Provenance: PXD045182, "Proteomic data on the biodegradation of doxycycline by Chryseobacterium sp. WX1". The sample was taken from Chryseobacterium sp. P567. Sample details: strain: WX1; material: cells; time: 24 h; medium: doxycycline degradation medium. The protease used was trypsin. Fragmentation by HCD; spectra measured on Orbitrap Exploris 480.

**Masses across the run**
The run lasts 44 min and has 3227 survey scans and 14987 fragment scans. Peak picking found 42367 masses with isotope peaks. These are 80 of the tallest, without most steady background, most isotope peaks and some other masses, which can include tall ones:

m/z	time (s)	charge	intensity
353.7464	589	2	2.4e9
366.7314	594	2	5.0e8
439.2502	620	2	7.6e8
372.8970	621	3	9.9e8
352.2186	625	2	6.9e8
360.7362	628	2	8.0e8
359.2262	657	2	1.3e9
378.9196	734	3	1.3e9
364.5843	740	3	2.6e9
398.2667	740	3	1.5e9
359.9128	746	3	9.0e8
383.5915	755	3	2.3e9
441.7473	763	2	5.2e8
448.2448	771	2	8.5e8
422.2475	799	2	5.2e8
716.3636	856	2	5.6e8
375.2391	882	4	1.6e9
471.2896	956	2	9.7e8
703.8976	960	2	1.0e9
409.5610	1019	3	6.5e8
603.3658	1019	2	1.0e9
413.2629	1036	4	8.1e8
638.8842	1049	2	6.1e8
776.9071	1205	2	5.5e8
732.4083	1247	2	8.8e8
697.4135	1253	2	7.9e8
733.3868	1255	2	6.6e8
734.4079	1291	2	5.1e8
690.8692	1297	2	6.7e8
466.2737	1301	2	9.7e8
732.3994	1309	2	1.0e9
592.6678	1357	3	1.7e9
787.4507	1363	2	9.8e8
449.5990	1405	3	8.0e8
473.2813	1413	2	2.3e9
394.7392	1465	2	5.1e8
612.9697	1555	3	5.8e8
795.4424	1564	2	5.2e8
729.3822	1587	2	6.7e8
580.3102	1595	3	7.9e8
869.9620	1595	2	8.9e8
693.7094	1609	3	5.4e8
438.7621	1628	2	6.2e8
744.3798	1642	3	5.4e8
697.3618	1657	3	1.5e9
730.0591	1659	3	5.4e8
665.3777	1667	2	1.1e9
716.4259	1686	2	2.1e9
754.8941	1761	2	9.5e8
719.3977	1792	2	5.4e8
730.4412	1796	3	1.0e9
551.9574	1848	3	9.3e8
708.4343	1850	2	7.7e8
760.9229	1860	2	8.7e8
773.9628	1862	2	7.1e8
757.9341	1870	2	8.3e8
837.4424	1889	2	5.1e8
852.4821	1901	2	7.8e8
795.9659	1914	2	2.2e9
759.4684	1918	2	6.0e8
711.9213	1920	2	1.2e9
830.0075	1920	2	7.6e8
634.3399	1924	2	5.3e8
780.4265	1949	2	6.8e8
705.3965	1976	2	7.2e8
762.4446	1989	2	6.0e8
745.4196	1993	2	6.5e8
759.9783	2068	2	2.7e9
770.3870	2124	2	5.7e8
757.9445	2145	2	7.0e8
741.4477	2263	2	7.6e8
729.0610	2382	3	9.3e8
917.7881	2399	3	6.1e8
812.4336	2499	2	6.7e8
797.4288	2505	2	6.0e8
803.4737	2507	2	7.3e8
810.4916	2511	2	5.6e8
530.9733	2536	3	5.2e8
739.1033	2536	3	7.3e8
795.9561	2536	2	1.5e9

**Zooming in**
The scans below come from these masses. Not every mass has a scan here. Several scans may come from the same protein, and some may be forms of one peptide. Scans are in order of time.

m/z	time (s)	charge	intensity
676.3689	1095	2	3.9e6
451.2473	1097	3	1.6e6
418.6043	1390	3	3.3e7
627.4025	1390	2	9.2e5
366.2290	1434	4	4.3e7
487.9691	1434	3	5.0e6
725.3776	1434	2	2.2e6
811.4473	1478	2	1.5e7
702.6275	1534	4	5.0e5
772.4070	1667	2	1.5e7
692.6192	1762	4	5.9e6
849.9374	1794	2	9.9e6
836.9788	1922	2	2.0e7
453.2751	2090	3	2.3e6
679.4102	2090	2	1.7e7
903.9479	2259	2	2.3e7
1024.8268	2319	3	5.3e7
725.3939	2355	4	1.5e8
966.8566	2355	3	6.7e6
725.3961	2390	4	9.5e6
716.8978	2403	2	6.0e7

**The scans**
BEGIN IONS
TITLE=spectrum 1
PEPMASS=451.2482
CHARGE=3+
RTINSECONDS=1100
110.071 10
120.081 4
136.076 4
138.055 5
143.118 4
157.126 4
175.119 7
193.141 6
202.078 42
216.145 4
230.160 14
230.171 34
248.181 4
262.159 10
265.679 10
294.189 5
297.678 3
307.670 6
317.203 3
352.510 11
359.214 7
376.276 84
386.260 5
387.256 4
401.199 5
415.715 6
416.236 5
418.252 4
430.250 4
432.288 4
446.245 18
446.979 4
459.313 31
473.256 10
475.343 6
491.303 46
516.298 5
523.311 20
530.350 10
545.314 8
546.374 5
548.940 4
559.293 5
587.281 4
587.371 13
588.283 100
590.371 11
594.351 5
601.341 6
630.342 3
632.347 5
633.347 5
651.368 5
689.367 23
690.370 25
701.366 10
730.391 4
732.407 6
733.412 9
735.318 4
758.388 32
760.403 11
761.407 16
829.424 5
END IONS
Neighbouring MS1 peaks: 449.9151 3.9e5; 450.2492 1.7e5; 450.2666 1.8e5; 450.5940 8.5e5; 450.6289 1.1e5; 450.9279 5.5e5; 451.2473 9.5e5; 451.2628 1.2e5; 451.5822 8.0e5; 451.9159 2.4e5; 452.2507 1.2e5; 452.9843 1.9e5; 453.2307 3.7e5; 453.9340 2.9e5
Top candidate: (+229.16)-GEGDLGAM(+15.99)K(+229.16) [0.99]
Source protein: Threonine--tRNA ligase (thrS, A0A411DN11, Chryseobacterium indologenes)
Peak labels:
ion	m/z
y2-CH4SO^2	230.160
whole tag	230.171
y2^2	262.159
y3-CH4SO^2	265.679
y3^2	297.678
y1	376.276
b2	416.236
y2-CH4SO	459.313
b3	473.256
y2	523.311
y3-CH4SO	530.350
y4-CH4SO	587.371
b4	588.283
y3	594.351
y4	651.368
b5	701.366
a6	730.391
b6	758.388
b7	829.424

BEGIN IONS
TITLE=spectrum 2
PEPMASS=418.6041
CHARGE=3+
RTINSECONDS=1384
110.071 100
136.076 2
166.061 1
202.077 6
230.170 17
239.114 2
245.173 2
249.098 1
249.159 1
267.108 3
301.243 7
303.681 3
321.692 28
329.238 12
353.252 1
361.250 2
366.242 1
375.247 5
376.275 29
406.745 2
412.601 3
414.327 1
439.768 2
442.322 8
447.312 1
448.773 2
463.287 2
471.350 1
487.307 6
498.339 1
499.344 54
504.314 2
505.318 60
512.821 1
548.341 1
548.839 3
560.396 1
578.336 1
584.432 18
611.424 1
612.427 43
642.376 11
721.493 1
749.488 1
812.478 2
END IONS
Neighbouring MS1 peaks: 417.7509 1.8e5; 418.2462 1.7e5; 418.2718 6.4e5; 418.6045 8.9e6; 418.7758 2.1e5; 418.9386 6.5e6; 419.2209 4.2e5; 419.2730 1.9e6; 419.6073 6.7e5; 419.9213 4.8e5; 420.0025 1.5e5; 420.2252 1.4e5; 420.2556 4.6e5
Top candidate: (+229.16)-VIGLHEK(+229.16) [0.99]
Source protein: Uncharacterized protein (EU348_14630, A0A411DPQ5, Chryseobacterium indologenes)
Peak labels:
ion	m/z
immonium H	110.071
whole tag	230.170
internal HE-CO	239.114
internal HE-H2O	249.098
internal HE	267.108
a1	301.243
y3^2	321.692
b1	329.238
b5-H2O^2	366.242
b5^2	375.247
y1	376.275
y5^2	406.745
p-H2O^3	412.601
a2	414.327
b6^2	439.768
b2	442.322
y6^2	463.287
a3	471.350
y2-H2O	487.307
b3	499.344
y2	505.318
a4	584.432
b4	612.427
y3	642.376
a5	721.493
b5	749.488
y5	812.478

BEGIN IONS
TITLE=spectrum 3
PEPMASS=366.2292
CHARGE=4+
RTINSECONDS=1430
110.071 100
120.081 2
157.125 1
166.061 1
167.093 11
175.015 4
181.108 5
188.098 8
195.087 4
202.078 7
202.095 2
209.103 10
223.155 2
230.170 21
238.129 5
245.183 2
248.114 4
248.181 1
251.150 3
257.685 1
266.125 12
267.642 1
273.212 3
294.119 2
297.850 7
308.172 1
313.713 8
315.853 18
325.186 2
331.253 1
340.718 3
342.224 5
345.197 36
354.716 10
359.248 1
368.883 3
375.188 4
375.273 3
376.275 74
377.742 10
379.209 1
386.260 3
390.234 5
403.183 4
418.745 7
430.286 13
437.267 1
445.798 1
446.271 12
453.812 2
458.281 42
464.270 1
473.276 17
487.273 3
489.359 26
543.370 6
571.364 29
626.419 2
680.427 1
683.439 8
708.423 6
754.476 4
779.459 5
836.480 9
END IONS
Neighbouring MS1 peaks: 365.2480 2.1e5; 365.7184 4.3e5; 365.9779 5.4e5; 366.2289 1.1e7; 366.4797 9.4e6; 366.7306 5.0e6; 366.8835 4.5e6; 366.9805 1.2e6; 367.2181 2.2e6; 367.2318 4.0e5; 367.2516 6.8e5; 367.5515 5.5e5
Top candidate: (+229.16)-DLLHAGHIK(+229.16) [0.99]
Source protein: Glycerol-3-phosphate cytidylyltransferase (EG352_00290, A0A1Z3VYK0, Chryseobacterium indologenes)
Peak labels:
ion	m/z
immonium H	110.071
internal GH-CO	167.093
internal HA-CO	181.108
internal GH	195.087
internal HA	209.103
internal LH-CO	223.155
whole tag	230.170
y2^2	245.183
internal LH	251.150
internal HAG	266.125
y6^3	297.850
internal GHI	308.172
y3^2	313.713
b7^3	325.186
y4^2	342.224
b1	345.197
b4^2	354.716
y1-NH3	359.248
y1	376.275
y5^2	377.742
internal LHAG	379.209
b5^2	390.234
internal HAGH	403.183
b6^2	418.745
a2	430.286
y6^2	446.271
b2	458.281
b7^2	487.273
y2	489.359
a3	543.370
b3	571.364
y3	626.419
a4	680.427
y4	683.439
b4	708.423
y5	754.476
b5	779.459
b6	836.480

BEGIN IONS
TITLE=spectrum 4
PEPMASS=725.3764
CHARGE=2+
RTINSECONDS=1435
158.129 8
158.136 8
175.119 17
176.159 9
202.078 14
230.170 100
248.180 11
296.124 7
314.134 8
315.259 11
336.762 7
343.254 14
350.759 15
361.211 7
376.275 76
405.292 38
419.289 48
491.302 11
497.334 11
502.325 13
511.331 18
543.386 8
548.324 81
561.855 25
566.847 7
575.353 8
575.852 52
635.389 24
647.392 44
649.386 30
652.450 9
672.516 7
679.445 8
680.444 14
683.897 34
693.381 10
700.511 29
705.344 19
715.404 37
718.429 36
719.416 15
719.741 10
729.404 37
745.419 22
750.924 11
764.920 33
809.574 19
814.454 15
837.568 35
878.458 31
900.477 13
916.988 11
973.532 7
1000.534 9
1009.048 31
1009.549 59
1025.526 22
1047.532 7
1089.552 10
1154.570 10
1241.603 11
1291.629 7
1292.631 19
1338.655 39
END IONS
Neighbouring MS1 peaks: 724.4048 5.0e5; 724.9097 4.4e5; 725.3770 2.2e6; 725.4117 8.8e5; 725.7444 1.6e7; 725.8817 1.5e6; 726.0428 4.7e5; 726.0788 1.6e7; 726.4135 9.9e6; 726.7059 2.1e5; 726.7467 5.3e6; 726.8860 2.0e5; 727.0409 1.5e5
Top candidate: (+229.16)-MTQDLGTAVER [0.30]; or anything else [0.70]
Source protein: Arginine--tRNA ligase (argS, A0A411DKF6, Chryseobacterium indologenes), if the peptide is right
Peak labels:
ion	m/z
y1	175.119
whole tag	230.170
b1	361.211
b4	705.344
y7	745.419
b8	1047.532
y10	1089.552

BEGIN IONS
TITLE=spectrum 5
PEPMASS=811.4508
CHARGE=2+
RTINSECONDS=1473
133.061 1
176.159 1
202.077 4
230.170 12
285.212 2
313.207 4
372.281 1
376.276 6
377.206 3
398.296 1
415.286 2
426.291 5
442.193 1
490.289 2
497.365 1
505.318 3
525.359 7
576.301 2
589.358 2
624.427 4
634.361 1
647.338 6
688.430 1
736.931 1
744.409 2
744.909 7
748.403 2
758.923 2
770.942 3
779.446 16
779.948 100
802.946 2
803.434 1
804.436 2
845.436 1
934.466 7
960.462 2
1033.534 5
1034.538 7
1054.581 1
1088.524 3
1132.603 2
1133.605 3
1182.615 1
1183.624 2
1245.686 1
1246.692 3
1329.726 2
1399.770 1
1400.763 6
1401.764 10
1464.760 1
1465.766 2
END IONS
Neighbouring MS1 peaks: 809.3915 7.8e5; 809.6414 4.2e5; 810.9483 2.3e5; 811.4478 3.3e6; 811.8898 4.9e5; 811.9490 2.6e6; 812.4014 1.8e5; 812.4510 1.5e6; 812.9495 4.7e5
Top candidate: (+229.16)-M(+15.99)LVVGENEEK(+229.16) [0.80]; or (+229.16)-M(+15.99)IVVGENEEK(+229.16) [0.05]
Source protein: Threonine--tRNA ligase (thrS, A0A411DN11, Chryseobacterium indologenes)
Peak labels (top candidate):
ion	m/z
whole tag	230.170
y1	376.276
b1	377.206
b2-CH4SO	426.291
b2	490.289
y2	505.318
b3-CH4SO	525.359
b3	589.358
b4-CH4SO	624.427
y3	634.361
b4	688.430
y4	748.403
p-CH4SO^2	779.446
y6	934.466
y7	1033.534
y7 13C	1034.538
y8	1132.603
b9-CH4SO	1182.615
y9	1245.686

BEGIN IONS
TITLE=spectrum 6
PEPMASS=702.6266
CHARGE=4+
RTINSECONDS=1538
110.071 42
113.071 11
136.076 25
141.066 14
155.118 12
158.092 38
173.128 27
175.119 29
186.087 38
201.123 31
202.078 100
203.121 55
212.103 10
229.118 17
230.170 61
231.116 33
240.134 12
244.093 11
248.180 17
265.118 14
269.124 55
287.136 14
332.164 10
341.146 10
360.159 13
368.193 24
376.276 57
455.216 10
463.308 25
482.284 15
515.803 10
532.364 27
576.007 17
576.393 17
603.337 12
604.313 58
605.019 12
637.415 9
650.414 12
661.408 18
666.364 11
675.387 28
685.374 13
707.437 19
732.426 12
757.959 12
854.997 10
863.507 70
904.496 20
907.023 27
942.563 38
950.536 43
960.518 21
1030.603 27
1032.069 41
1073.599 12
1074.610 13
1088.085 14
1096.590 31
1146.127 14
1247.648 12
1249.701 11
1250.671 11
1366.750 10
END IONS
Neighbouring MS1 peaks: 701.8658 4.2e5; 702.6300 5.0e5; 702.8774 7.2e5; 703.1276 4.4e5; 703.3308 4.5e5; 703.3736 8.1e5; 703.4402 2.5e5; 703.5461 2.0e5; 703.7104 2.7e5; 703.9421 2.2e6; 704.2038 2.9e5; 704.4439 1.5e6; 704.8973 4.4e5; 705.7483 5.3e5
Top candidate: NATVMVEYSSPNTNK(+229.16)PLHLGHIR [0.99]
Source protein: Arginine--tRNA ligase (argS, A0A411DKF6, Chryseobacterium indologenes)
Peak labels:
ion	m/z
immonium H	110.071
immonium Y	136.076
a2	158.092
internal TV-CO	173.128
y1	175.119
b2	186.087
internal TV	201.123
internal VM-CO	203.121
internal PN	212.103
internal VE	229.118
whole tag	230.170
internal VM	231.116
b3-H2O	269.124
b3	287.136
internal TVM	332.164
internal MVE	360.159
b4-H2O	368.193
y4	482.284
y13^3	576.007
y14^3	605.019
y9^2	650.414
y10^2	707.437
y6	732.426
y11^2	757.959
y13-NH3^2	854.997
y13^2	863.507
y14^2	907.023
y8	942.563
y15^2	950.536
y16^2	1032.069
y17-NH3^2	1088.085
y17^2	1096.590
y18^2	1146.127

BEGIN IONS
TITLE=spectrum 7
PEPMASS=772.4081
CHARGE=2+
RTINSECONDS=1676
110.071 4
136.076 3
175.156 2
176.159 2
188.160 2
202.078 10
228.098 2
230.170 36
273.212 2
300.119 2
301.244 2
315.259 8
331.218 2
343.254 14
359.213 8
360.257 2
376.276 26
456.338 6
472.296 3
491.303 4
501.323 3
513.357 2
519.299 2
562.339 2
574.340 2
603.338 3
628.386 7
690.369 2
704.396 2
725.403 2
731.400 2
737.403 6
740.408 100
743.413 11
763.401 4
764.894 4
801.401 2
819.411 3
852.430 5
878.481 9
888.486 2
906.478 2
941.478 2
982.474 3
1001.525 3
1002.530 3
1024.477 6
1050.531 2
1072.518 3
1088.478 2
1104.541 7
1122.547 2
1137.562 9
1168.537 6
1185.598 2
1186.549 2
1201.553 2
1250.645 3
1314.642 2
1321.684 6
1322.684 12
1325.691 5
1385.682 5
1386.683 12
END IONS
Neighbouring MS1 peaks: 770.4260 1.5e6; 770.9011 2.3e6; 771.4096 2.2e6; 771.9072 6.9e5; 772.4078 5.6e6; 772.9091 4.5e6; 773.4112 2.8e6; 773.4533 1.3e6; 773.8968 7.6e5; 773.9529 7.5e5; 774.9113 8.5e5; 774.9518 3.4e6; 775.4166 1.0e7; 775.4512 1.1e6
Top candidate: (+229.16)-IIGDDYM(+15.99)DK(+229.16) [0.99]
Source protein: a variant or close relative of Glycerol-3-phosphate cytidylyltransferase (EG352_00290, A0A1Z3VYK0, Chryseobacterium indologenes)
Peak labels:
ion	m/z
immonium Y	136.076
whole tag	230.170
a1	315.259
b1	343.254
y1	376.276
b2	456.338
y2	491.303
b3	513.357
y3-CH4SO	574.340
b4	628.386
b5-H2O	725.403
y4-CH4SO	737.403
p-CH4SO^2	740.408
b5	743.413
p-H2O^2	763.401
y4	801.401
y5-CH4SO	852.430
a6	878.481
b6	906.478
y7-CH4SO	1024.477
y7	1088.478
b8-CH4SO	1104.541
y8-CH4SO	1137.562
b8	1168.537
y8	1201.553

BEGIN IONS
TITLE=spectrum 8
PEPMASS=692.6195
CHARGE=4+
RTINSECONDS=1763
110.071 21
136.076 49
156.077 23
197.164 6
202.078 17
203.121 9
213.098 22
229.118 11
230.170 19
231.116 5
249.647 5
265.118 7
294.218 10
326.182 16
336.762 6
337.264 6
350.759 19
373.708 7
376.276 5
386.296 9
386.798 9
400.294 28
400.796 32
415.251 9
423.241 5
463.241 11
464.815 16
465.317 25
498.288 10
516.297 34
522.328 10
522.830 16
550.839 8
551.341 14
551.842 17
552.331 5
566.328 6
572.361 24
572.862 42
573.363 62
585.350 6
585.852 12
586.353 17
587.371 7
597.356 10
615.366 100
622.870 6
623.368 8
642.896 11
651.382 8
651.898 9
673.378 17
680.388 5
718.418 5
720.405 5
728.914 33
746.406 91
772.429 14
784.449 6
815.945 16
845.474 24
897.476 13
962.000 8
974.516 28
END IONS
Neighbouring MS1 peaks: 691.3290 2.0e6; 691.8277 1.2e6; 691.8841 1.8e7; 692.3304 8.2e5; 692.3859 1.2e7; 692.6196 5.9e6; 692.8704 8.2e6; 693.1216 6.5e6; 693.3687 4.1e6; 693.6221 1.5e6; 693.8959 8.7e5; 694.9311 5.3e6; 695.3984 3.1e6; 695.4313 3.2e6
Top candidate: (+229.16)-NATVMVEYSSPNTNK(+229.16)PLHLGH [0.99]
Source protein: Arginine--tRNA ligase (argS, A0A411DKF6, Chryseobacterium indologenes)
Peak labels:
ion	m/z
immonium H	110.071
immonium Y	136.076
y1	156.077
internal VM-CO	203.121
y2	213.098
internal VE	229.118
whole tag	230.170
internal VM	231.116
y3	326.182
b2	415.251
y4	463.241
b3-H2O	498.288
b3	516.297
a4	587.371
b4-H2O	597.356
b4	615.366
y9^2	623.368
y6	673.378
y10^2	680.388
y11-NH3^2	720.405
y11^2	728.914
b5	746.406
y12^2	772.429
internal PNTNK(+229.16)	784.449
y13^2	815.945
b6	845.474
y14^2	897.476
y15^2	962.000
b7	974.516

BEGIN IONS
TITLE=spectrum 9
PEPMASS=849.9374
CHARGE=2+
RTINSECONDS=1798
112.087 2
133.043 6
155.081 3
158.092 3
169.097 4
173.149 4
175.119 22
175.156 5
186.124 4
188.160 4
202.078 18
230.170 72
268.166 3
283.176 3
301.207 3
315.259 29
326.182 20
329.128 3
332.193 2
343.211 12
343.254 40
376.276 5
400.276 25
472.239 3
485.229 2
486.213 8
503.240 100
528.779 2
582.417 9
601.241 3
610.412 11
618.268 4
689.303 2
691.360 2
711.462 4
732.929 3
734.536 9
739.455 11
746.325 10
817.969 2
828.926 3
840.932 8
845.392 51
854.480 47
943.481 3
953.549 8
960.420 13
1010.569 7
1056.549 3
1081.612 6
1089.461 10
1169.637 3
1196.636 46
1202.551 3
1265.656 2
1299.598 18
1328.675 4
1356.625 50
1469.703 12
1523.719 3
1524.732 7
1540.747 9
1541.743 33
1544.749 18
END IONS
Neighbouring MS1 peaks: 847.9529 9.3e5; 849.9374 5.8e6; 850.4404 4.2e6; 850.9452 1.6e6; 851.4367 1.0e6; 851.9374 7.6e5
Top candidate: (+229.16)-LGPIEDVGADC(+57.02)PAR [0.99]
Source protein: Uncharacterized protein (EU348_14630, A0A411DPQ5, Chryseobacterium indologenes)
Peak labels:
ion	m/z
immonium R-NH3	112.087
immonium C(cam)	133.043
internal GP	155.081
y1-NH3	158.092
internal PA	169.097
y1	175.119
whole tag	230.170
internal GPI	268.166
a1	315.259
y3-NH3	326.182
internal C(+57.02)PA	329.128
y3	343.211
b1	343.254
b2	400.276
y4-H2O	485.229
y4-NH3	486.213
y4	503.240
a4	582.417
y5-NH3	601.241
b4	610.412
y5	618.268
y6	689.303
a5	711.462
b5	739.455
y7	746.325
p-H2O^2	840.932
y8	845.392
b6	854.480
b7	953.549
y9	960.420
b8	1010.569
b9	1081.612
y10	1089.461
b10	1196.636
y11	1202.551
y12	1299.598
y13	1356.625

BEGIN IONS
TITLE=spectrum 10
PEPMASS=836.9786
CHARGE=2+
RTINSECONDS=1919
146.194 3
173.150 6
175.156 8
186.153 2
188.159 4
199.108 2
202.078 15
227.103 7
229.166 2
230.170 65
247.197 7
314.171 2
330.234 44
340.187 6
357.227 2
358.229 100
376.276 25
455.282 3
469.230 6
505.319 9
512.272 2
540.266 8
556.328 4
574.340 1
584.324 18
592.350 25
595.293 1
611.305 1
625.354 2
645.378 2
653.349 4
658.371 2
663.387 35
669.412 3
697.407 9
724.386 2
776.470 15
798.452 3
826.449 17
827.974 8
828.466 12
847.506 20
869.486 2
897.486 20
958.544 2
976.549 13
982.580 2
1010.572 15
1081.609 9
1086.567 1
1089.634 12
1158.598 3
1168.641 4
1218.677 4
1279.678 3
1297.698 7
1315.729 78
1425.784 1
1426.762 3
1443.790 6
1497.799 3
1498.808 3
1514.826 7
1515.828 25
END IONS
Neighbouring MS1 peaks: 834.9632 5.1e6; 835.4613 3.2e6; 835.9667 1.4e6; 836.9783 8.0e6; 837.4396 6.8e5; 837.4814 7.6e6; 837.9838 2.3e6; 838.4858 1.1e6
Top candidate: (+229.16)-QPELEAIASEK(+229.16) [0.99]
Source protein: Uncharacterized protein (EU348_14630, A0A411DPQ5, Chryseobacterium indologenes)
Peak labels:
ion	m/z
internal PE-CO	199.108
internal PE	227.103
whole tag	230.170
internal LEA	314.171
a1	330.234
internal PEL	340.187
b1	358.229
y1	376.276
b2	455.282
internal PELE	469.230
y2	505.319
internal PELEA	540.266
a3	556.328
y3-H2O	574.340
b3	584.324
y3	592.350
y4-H2O	645.378
internal PELEAI	653.349
y10^2	658.371
y4	663.387
a4	669.412
b4	697.407
y5	776.470
a5	798.452
b5	826.449
p-H2O^2	827.974
p-NH3^2	828.466
y6	847.506
b6	897.486
y7-H2O	958.544
y7	976.549
a7	982.580
b7	1010.572
b8	1081.609
y8	1089.634
b9	1168.641
y9	1218.677
b10-H2O	1279.678
y10	1315.729

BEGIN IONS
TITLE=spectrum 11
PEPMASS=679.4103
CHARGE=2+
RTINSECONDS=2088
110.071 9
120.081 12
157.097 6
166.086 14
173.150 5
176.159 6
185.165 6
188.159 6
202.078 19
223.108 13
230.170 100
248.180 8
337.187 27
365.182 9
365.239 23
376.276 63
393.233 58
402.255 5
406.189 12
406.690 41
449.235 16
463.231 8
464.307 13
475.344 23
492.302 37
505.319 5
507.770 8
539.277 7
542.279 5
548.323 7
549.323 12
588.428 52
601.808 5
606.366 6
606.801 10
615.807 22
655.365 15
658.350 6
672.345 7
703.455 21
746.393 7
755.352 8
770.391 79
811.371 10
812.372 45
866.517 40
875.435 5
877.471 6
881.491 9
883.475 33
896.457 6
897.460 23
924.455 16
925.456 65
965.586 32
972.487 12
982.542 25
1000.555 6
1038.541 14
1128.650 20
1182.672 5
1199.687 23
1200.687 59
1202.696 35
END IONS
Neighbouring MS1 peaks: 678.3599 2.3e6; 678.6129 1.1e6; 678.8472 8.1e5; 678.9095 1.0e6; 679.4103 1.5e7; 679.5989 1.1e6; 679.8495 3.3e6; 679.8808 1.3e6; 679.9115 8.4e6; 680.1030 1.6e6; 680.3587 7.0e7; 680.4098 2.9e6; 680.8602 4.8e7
Top candidate: (+229.16)-YVYDLVK(+229.16) [0.99]
Source protein: a variant or close relative of Arginine--tRNA ligase (argS, A0A411DKF6, Chryseobacterium indologenes)
Peak labels:
ion	m/z
whole tag	230.170
a1	365.239
y1	376.276
b1	393.233
a2	464.307
y2	475.344
b2	492.302
y3	588.428
b3	655.365
y4	703.455
b4	770.391
y5	866.517
b5	883.475
y6	965.586
b6	982.542

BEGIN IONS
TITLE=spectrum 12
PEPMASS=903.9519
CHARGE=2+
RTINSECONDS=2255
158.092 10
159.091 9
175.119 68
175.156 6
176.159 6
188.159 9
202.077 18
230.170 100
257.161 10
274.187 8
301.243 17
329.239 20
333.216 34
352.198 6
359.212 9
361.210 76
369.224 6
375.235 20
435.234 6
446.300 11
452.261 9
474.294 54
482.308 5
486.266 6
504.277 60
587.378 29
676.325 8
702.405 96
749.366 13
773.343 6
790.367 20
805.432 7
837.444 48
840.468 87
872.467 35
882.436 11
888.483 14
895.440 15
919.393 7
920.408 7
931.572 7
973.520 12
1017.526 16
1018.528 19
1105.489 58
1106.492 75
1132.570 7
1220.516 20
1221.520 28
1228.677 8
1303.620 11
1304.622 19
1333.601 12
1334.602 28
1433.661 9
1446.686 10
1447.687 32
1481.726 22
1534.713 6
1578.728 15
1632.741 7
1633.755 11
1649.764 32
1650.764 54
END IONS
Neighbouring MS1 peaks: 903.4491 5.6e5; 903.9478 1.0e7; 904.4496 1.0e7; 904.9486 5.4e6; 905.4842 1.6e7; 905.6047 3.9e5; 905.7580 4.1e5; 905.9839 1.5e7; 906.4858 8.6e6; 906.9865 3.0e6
Top candidate: (+229.16)-MLLDWENGDETVR [0.99]
Source protein: Arginine--tRNA ligase (argS, A0A411DKF6, Chryseobacterium indologenes)
Peak labels:
ion	m/z
y1-NH3	158.092
immonium W	159.091
y1	175.119
whole tag	230.170
y2-NH3	257.161
y2	274.187
a1	333.216
b1	361.210
y3	375.235
a2	446.300
b2	474.294
y4-H2O	486.266
y4	504.277
b3	587.378
y6	676.325
b4	702.405
y7-NH3	773.343
y7	790.367
b5	888.483
p-NH3^2	895.440
b6	1017.526
b6 13C	1018.528
y9	1105.489
y9 13C	1106.492
y10	1220.516
y10 13C	1221.520
b9	1303.620
y11	1333.601
y12	1446.686

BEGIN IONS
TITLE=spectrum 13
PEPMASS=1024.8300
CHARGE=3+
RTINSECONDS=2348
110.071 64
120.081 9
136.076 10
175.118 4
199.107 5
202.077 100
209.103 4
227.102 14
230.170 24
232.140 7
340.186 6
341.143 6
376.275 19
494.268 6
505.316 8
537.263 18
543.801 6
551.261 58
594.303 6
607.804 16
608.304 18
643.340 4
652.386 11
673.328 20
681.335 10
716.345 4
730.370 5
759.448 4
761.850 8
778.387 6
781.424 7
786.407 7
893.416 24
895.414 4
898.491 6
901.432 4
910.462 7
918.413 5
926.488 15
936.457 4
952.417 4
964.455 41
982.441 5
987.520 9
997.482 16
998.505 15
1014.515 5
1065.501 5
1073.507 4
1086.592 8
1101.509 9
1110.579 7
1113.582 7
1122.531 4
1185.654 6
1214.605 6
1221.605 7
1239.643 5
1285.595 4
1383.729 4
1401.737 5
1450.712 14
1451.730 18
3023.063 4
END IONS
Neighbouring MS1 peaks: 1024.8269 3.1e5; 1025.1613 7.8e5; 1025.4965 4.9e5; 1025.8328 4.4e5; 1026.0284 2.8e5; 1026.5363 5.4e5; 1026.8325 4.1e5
Top candidate: (+229.16)-GFTQDDAHLFC(+57.02)TPDQLSEEFEK(+229.16) [0.99]
Source protein: Threonine--tRNA ligase (thrS, A0A411DN11, Chryseobacterium indologenes)
Peak labels:
ion	m/z
immonium H	110.071
immonium F	120.081
internal TP	199.107
internal AH	209.103
whole tag	230.170
internal PDQ	341.143
y1	376.275
y2	505.316
b8^2	551.261
b9^2	607.804
b9^2 13C	608.304
y3	652.386
b10^2	681.335
b5	778.387
y4	781.424
b6	893.416
y5	910.462
a7	936.457
b7	964.455
b17-NH3^2	1073.507
b8	1101.509
y7	1110.579
b9	1214.605
y8-NH3	1221.605
y10	1450.712

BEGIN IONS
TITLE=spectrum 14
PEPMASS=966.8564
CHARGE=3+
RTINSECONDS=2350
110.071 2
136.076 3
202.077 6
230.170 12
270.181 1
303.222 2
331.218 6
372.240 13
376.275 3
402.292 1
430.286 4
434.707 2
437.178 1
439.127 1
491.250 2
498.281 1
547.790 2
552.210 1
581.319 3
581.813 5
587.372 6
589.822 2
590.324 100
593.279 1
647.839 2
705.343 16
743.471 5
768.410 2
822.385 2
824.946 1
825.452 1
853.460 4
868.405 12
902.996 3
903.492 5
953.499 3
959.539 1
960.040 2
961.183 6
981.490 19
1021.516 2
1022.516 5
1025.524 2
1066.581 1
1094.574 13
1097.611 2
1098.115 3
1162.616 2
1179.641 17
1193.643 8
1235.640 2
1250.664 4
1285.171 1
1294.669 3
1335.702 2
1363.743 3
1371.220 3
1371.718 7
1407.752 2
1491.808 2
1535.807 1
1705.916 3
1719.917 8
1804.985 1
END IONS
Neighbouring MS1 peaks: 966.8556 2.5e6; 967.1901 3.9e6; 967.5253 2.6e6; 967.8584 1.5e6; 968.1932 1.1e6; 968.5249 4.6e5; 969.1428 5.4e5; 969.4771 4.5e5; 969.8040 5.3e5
Top candidate: (+229.16)-TVC(+57.02)DYLIVGLQIDPSHDRPNK(+229.16) [0.98]
Source protein: Glycerol-3-phosphate cytidylyltransferase (EG352_00290, A0A1Z3VYK0, Chryseobacterium indologenes)
Peak labels:
ion	m/z
immonium H	110.071
immonium Y	136.076
whole tag	230.170
internal IVG	270.181
a1	303.222
b1	331.218
y4^2	372.240
y1	376.275
a2	402.292
b2	430.286
internal DPSH	437.178
internal C(+57.02)DY	439.127
y6^2	498.281
internal C(+57.02)DYL	552.210
y8-H2O^2	581.319
y8-NH3^2	581.813
y3	587.372
internal PSHDR	593.279
y9^2	647.839
b4	705.343
y4	743.471
y11^2	768.410
y12^2	824.946
y12^2 13C	825.452
y13^2	853.460
b5	868.405
y14^2	902.996
y14^2 13C	903.492
a6	953.499
y15^2	959.539
y15^2 13C	960.040
p-NH3^3	961.183
b6	981.490
a7	1066.581
b7	1094.574
y17^2	1097.611
y17^2 13C	1098.115
y8-NH3	1162.616
y8	1179.641
b8	1193.643
b9	1250.664
y9	1294.669
b10	1363.743
y10	1407.752
b11	1491.808
y11	1535.807
y13	1705.916
b13	1719.917
y14	1804.985

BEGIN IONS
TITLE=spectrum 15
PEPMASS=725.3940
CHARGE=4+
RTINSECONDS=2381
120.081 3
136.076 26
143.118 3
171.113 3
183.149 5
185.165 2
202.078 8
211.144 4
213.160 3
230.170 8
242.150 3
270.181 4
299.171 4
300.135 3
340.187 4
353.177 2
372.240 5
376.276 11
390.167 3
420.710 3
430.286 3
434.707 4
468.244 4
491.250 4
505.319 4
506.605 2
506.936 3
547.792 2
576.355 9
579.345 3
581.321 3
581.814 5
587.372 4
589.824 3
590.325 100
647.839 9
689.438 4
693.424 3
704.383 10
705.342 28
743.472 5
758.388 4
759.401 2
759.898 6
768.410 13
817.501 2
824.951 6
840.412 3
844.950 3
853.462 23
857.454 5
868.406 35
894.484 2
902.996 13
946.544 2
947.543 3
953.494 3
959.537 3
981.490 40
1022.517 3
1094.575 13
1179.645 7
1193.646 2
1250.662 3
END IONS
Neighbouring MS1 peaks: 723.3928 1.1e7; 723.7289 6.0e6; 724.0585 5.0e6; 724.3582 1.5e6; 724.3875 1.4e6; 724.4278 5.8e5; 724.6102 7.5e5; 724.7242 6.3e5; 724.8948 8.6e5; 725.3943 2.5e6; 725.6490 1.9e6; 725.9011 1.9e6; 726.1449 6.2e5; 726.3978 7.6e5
Same neutral mass as scan 14, in a different charge state. Shared peaks include scan 14's y4^2, y8, y9^2, y11^2, y12^2, y13^2, y14^2 and y15^2.
Top candidate: (+229.16)-TVC(+57.02)DYLIVGLQIDPSHDRPNK(+229.16) [0.98]
Source protein: Glycerol-3-phosphate cytidylyltransferase (EG352_00290, A0A1Z3VYK0, Chryseobacterium indologenes)
Peak labels:
ion	m/z
immonium Y	136.076
internal GL-CO	143.118
internal GL	171.113
internal IV-CO	185.165
internal IV	213.160
whole tag	230.170
internal LQ	242.150
internal IVG	270.181
internal GLQ	299.171
y4^2	372.240
y1	376.276
b2	430.286
y8-H2O^2	581.321
y8-NH3^2	581.814
y3	587.372
y9^2	647.839
y10^2	704.383
b4	705.342
y4	743.472
y11-H2O^2	759.401
y11-NH3^2	759.898
y11^2	768.410
y12^2	824.951
a5	840.412
y13-NH3^2	844.950
y13^2	853.462
b5	868.406
y14-NH3^2	894.484
y14^2	902.996
a6	953.494
y15^2	959.537
b6	981.490
b7	1094.575
y8	1179.645
b8	1193.646
b9	1250.662

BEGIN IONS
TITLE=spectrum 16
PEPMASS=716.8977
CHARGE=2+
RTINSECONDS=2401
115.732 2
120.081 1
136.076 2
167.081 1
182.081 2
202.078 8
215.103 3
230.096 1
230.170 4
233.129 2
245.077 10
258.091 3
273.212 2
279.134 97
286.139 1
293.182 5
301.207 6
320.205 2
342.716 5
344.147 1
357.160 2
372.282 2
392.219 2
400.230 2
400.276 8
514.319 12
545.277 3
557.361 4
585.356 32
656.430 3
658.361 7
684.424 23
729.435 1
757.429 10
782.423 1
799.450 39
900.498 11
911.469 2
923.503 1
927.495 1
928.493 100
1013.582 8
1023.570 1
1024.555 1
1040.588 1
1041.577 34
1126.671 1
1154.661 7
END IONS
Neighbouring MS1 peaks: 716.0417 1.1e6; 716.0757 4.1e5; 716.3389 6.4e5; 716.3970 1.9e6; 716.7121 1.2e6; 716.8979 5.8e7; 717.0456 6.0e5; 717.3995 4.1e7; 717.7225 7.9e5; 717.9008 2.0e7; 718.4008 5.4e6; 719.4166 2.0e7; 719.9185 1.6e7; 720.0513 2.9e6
Top candidate: (+229.16)-AVNAVDEIIPY [0.99]
Source protein: Glycerol-3-phosphate cytidylyltransferase (EG352_00290, A0A1Z3VYK0, Chryseobacterium indologenes)
Peak labels:
ion	m/z
immonium Y	136.076
y1	182.081
internal VD	215.103
whole tag	230.170
internal DE	245.077
a1	273.212
y2	279.134
internal AVD	286.139
b1	301.207
internal VDE	344.147
a2	372.282
y3	392.219
b2	400.276
b3	514.319
a4	557.361
b4	585.356
a5	656.430
b5	684.424
b6-NH3	782.423
b6	799.450
a7	900.498
b7-NH3	911.469
b7	928.493
a8	1013.582
b8-H2O	1023.570
b8-NH3	1024.555
b8	1041.577
a9	1126.671
b9	1154.661

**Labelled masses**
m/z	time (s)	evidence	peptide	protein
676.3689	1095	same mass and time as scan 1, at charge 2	(+229.16)-GEGDLGAM(+15.99)K(+229.16)	thrS
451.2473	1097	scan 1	(+229.16)-GEGDLGAM(+15.99)K(+229.16)	thrS
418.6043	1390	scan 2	(+229.16)-VIGLHEK(+229.16)	Uncharacterized protein (A0A411DPQ5)
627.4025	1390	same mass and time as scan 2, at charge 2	(+229.16)-VIGLHEK(+229.16)	Uncharacterized protein (A0A411DPQ5)
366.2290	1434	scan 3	(+229.16)-DLLHAGHIK(+229.16)	Glycerol-3-phosphate cytidylyltransferase (A0A1Z3VYK0)
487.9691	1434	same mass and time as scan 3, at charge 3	(+229.16)-DLLHAGHIK(+229.16)	Glycerol-3-phosphate cytidylyltransferase (A0A1Z3VYK0)
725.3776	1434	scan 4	(+229.16)-MTQDLGTAVER (only a guess)	argS, if the peptide is right
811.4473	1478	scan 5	(+229.16)-M(+15.99)LVVGENEEK(+229.16) (I or L uncertain)	thrS
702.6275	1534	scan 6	NATVMVEYSSPNTNK(+229.16)PLHLGHIR	argS
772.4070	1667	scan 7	(+229.16)-IIGDDYM(+15.99)DK(+229.16)	a variant or close relative of Glycerol-3-phosphate cytidylyltransferase (A0A1Z3VYK0)
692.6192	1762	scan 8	(+229.16)-NATVMVEYSSPNTNK(+229.16)PLHLGH	argS
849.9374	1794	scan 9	(+229.16)-LGPIEDVGADC(+57.02)PAR	Uncharacterized protein (A0A411DPQ5)
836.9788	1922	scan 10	(+229.16)-QPELEAIASEK(+229.16)	Uncharacterized protein (A0A411DPQ5)
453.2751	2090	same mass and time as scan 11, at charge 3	(+229.16)-YVYDLVK(+229.16)	a variant or close relative of argS
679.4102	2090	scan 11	(+229.16)-YVYDLVK(+229.16)	a variant or close relative of argS
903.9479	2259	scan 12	(+229.16)-MLLDWENGDETVR	argS
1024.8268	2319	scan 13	(+229.16)-GFTQDDAHLFC(+57.02)TPDQLSEEFEK(+229.16)	thrS
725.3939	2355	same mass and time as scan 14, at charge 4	(+229.16)-TVC(+57.02)DYLIVGLQIDPSHDRPNK(+229.16)	Glycerol-3-phosphate cytidylyltransferase (A0A1Z3VYK0)
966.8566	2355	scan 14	(+229.16)-TVC(+57.02)DYLIVGLQIDPSHDRPNK(+229.16)	Glycerol-3-phosphate cytidylyltransferase (A0A1Z3VYK0)
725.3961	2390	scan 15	(+229.16)-TVC(+57.02)DYLIVGLQIDPSHDRPNK(+229.16)	Glycerol-3-phosphate cytidylyltransferase (A0A1Z3VYK0)
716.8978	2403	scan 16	(+229.16)-AVNAVDEIIPY	Glycerol-3-phosphate cytidylyltransferase (A0A1Z3VYK0)

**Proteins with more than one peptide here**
- Scans 1, 5 and 13: 3 peptides of Threonine--tRNA ligase (thrS, A0A411DN11, Chryseobacterium indologenes). These scans cover residues 379-400, 598-607 and 617-625 of its 639 residues.
- Scans 2, 9 and 10: 3 peptides of Uncharacterized protein (EU348_14630, A0A411DPQ5, Chryseobacterium indologenes). These scans cover residues 368-378, 504-517 and 801-807 of its 898 residues.
- Scans 3, 7, 14, 15 and 16: 4 peptides of Glycerol-3-phosphate cytidylyltransferase (EG352_00290, A0A1Z3VYK0, Chryseobacterium indologenes) or of its close relatives.
- Scans 6, 8, 11 and 12: 4 peptides of Arginine--tRNA ligase (argS, A0A411DKF6, Chryseobacterium indologenes) or of its close relatives. Scan 4 may belong here too.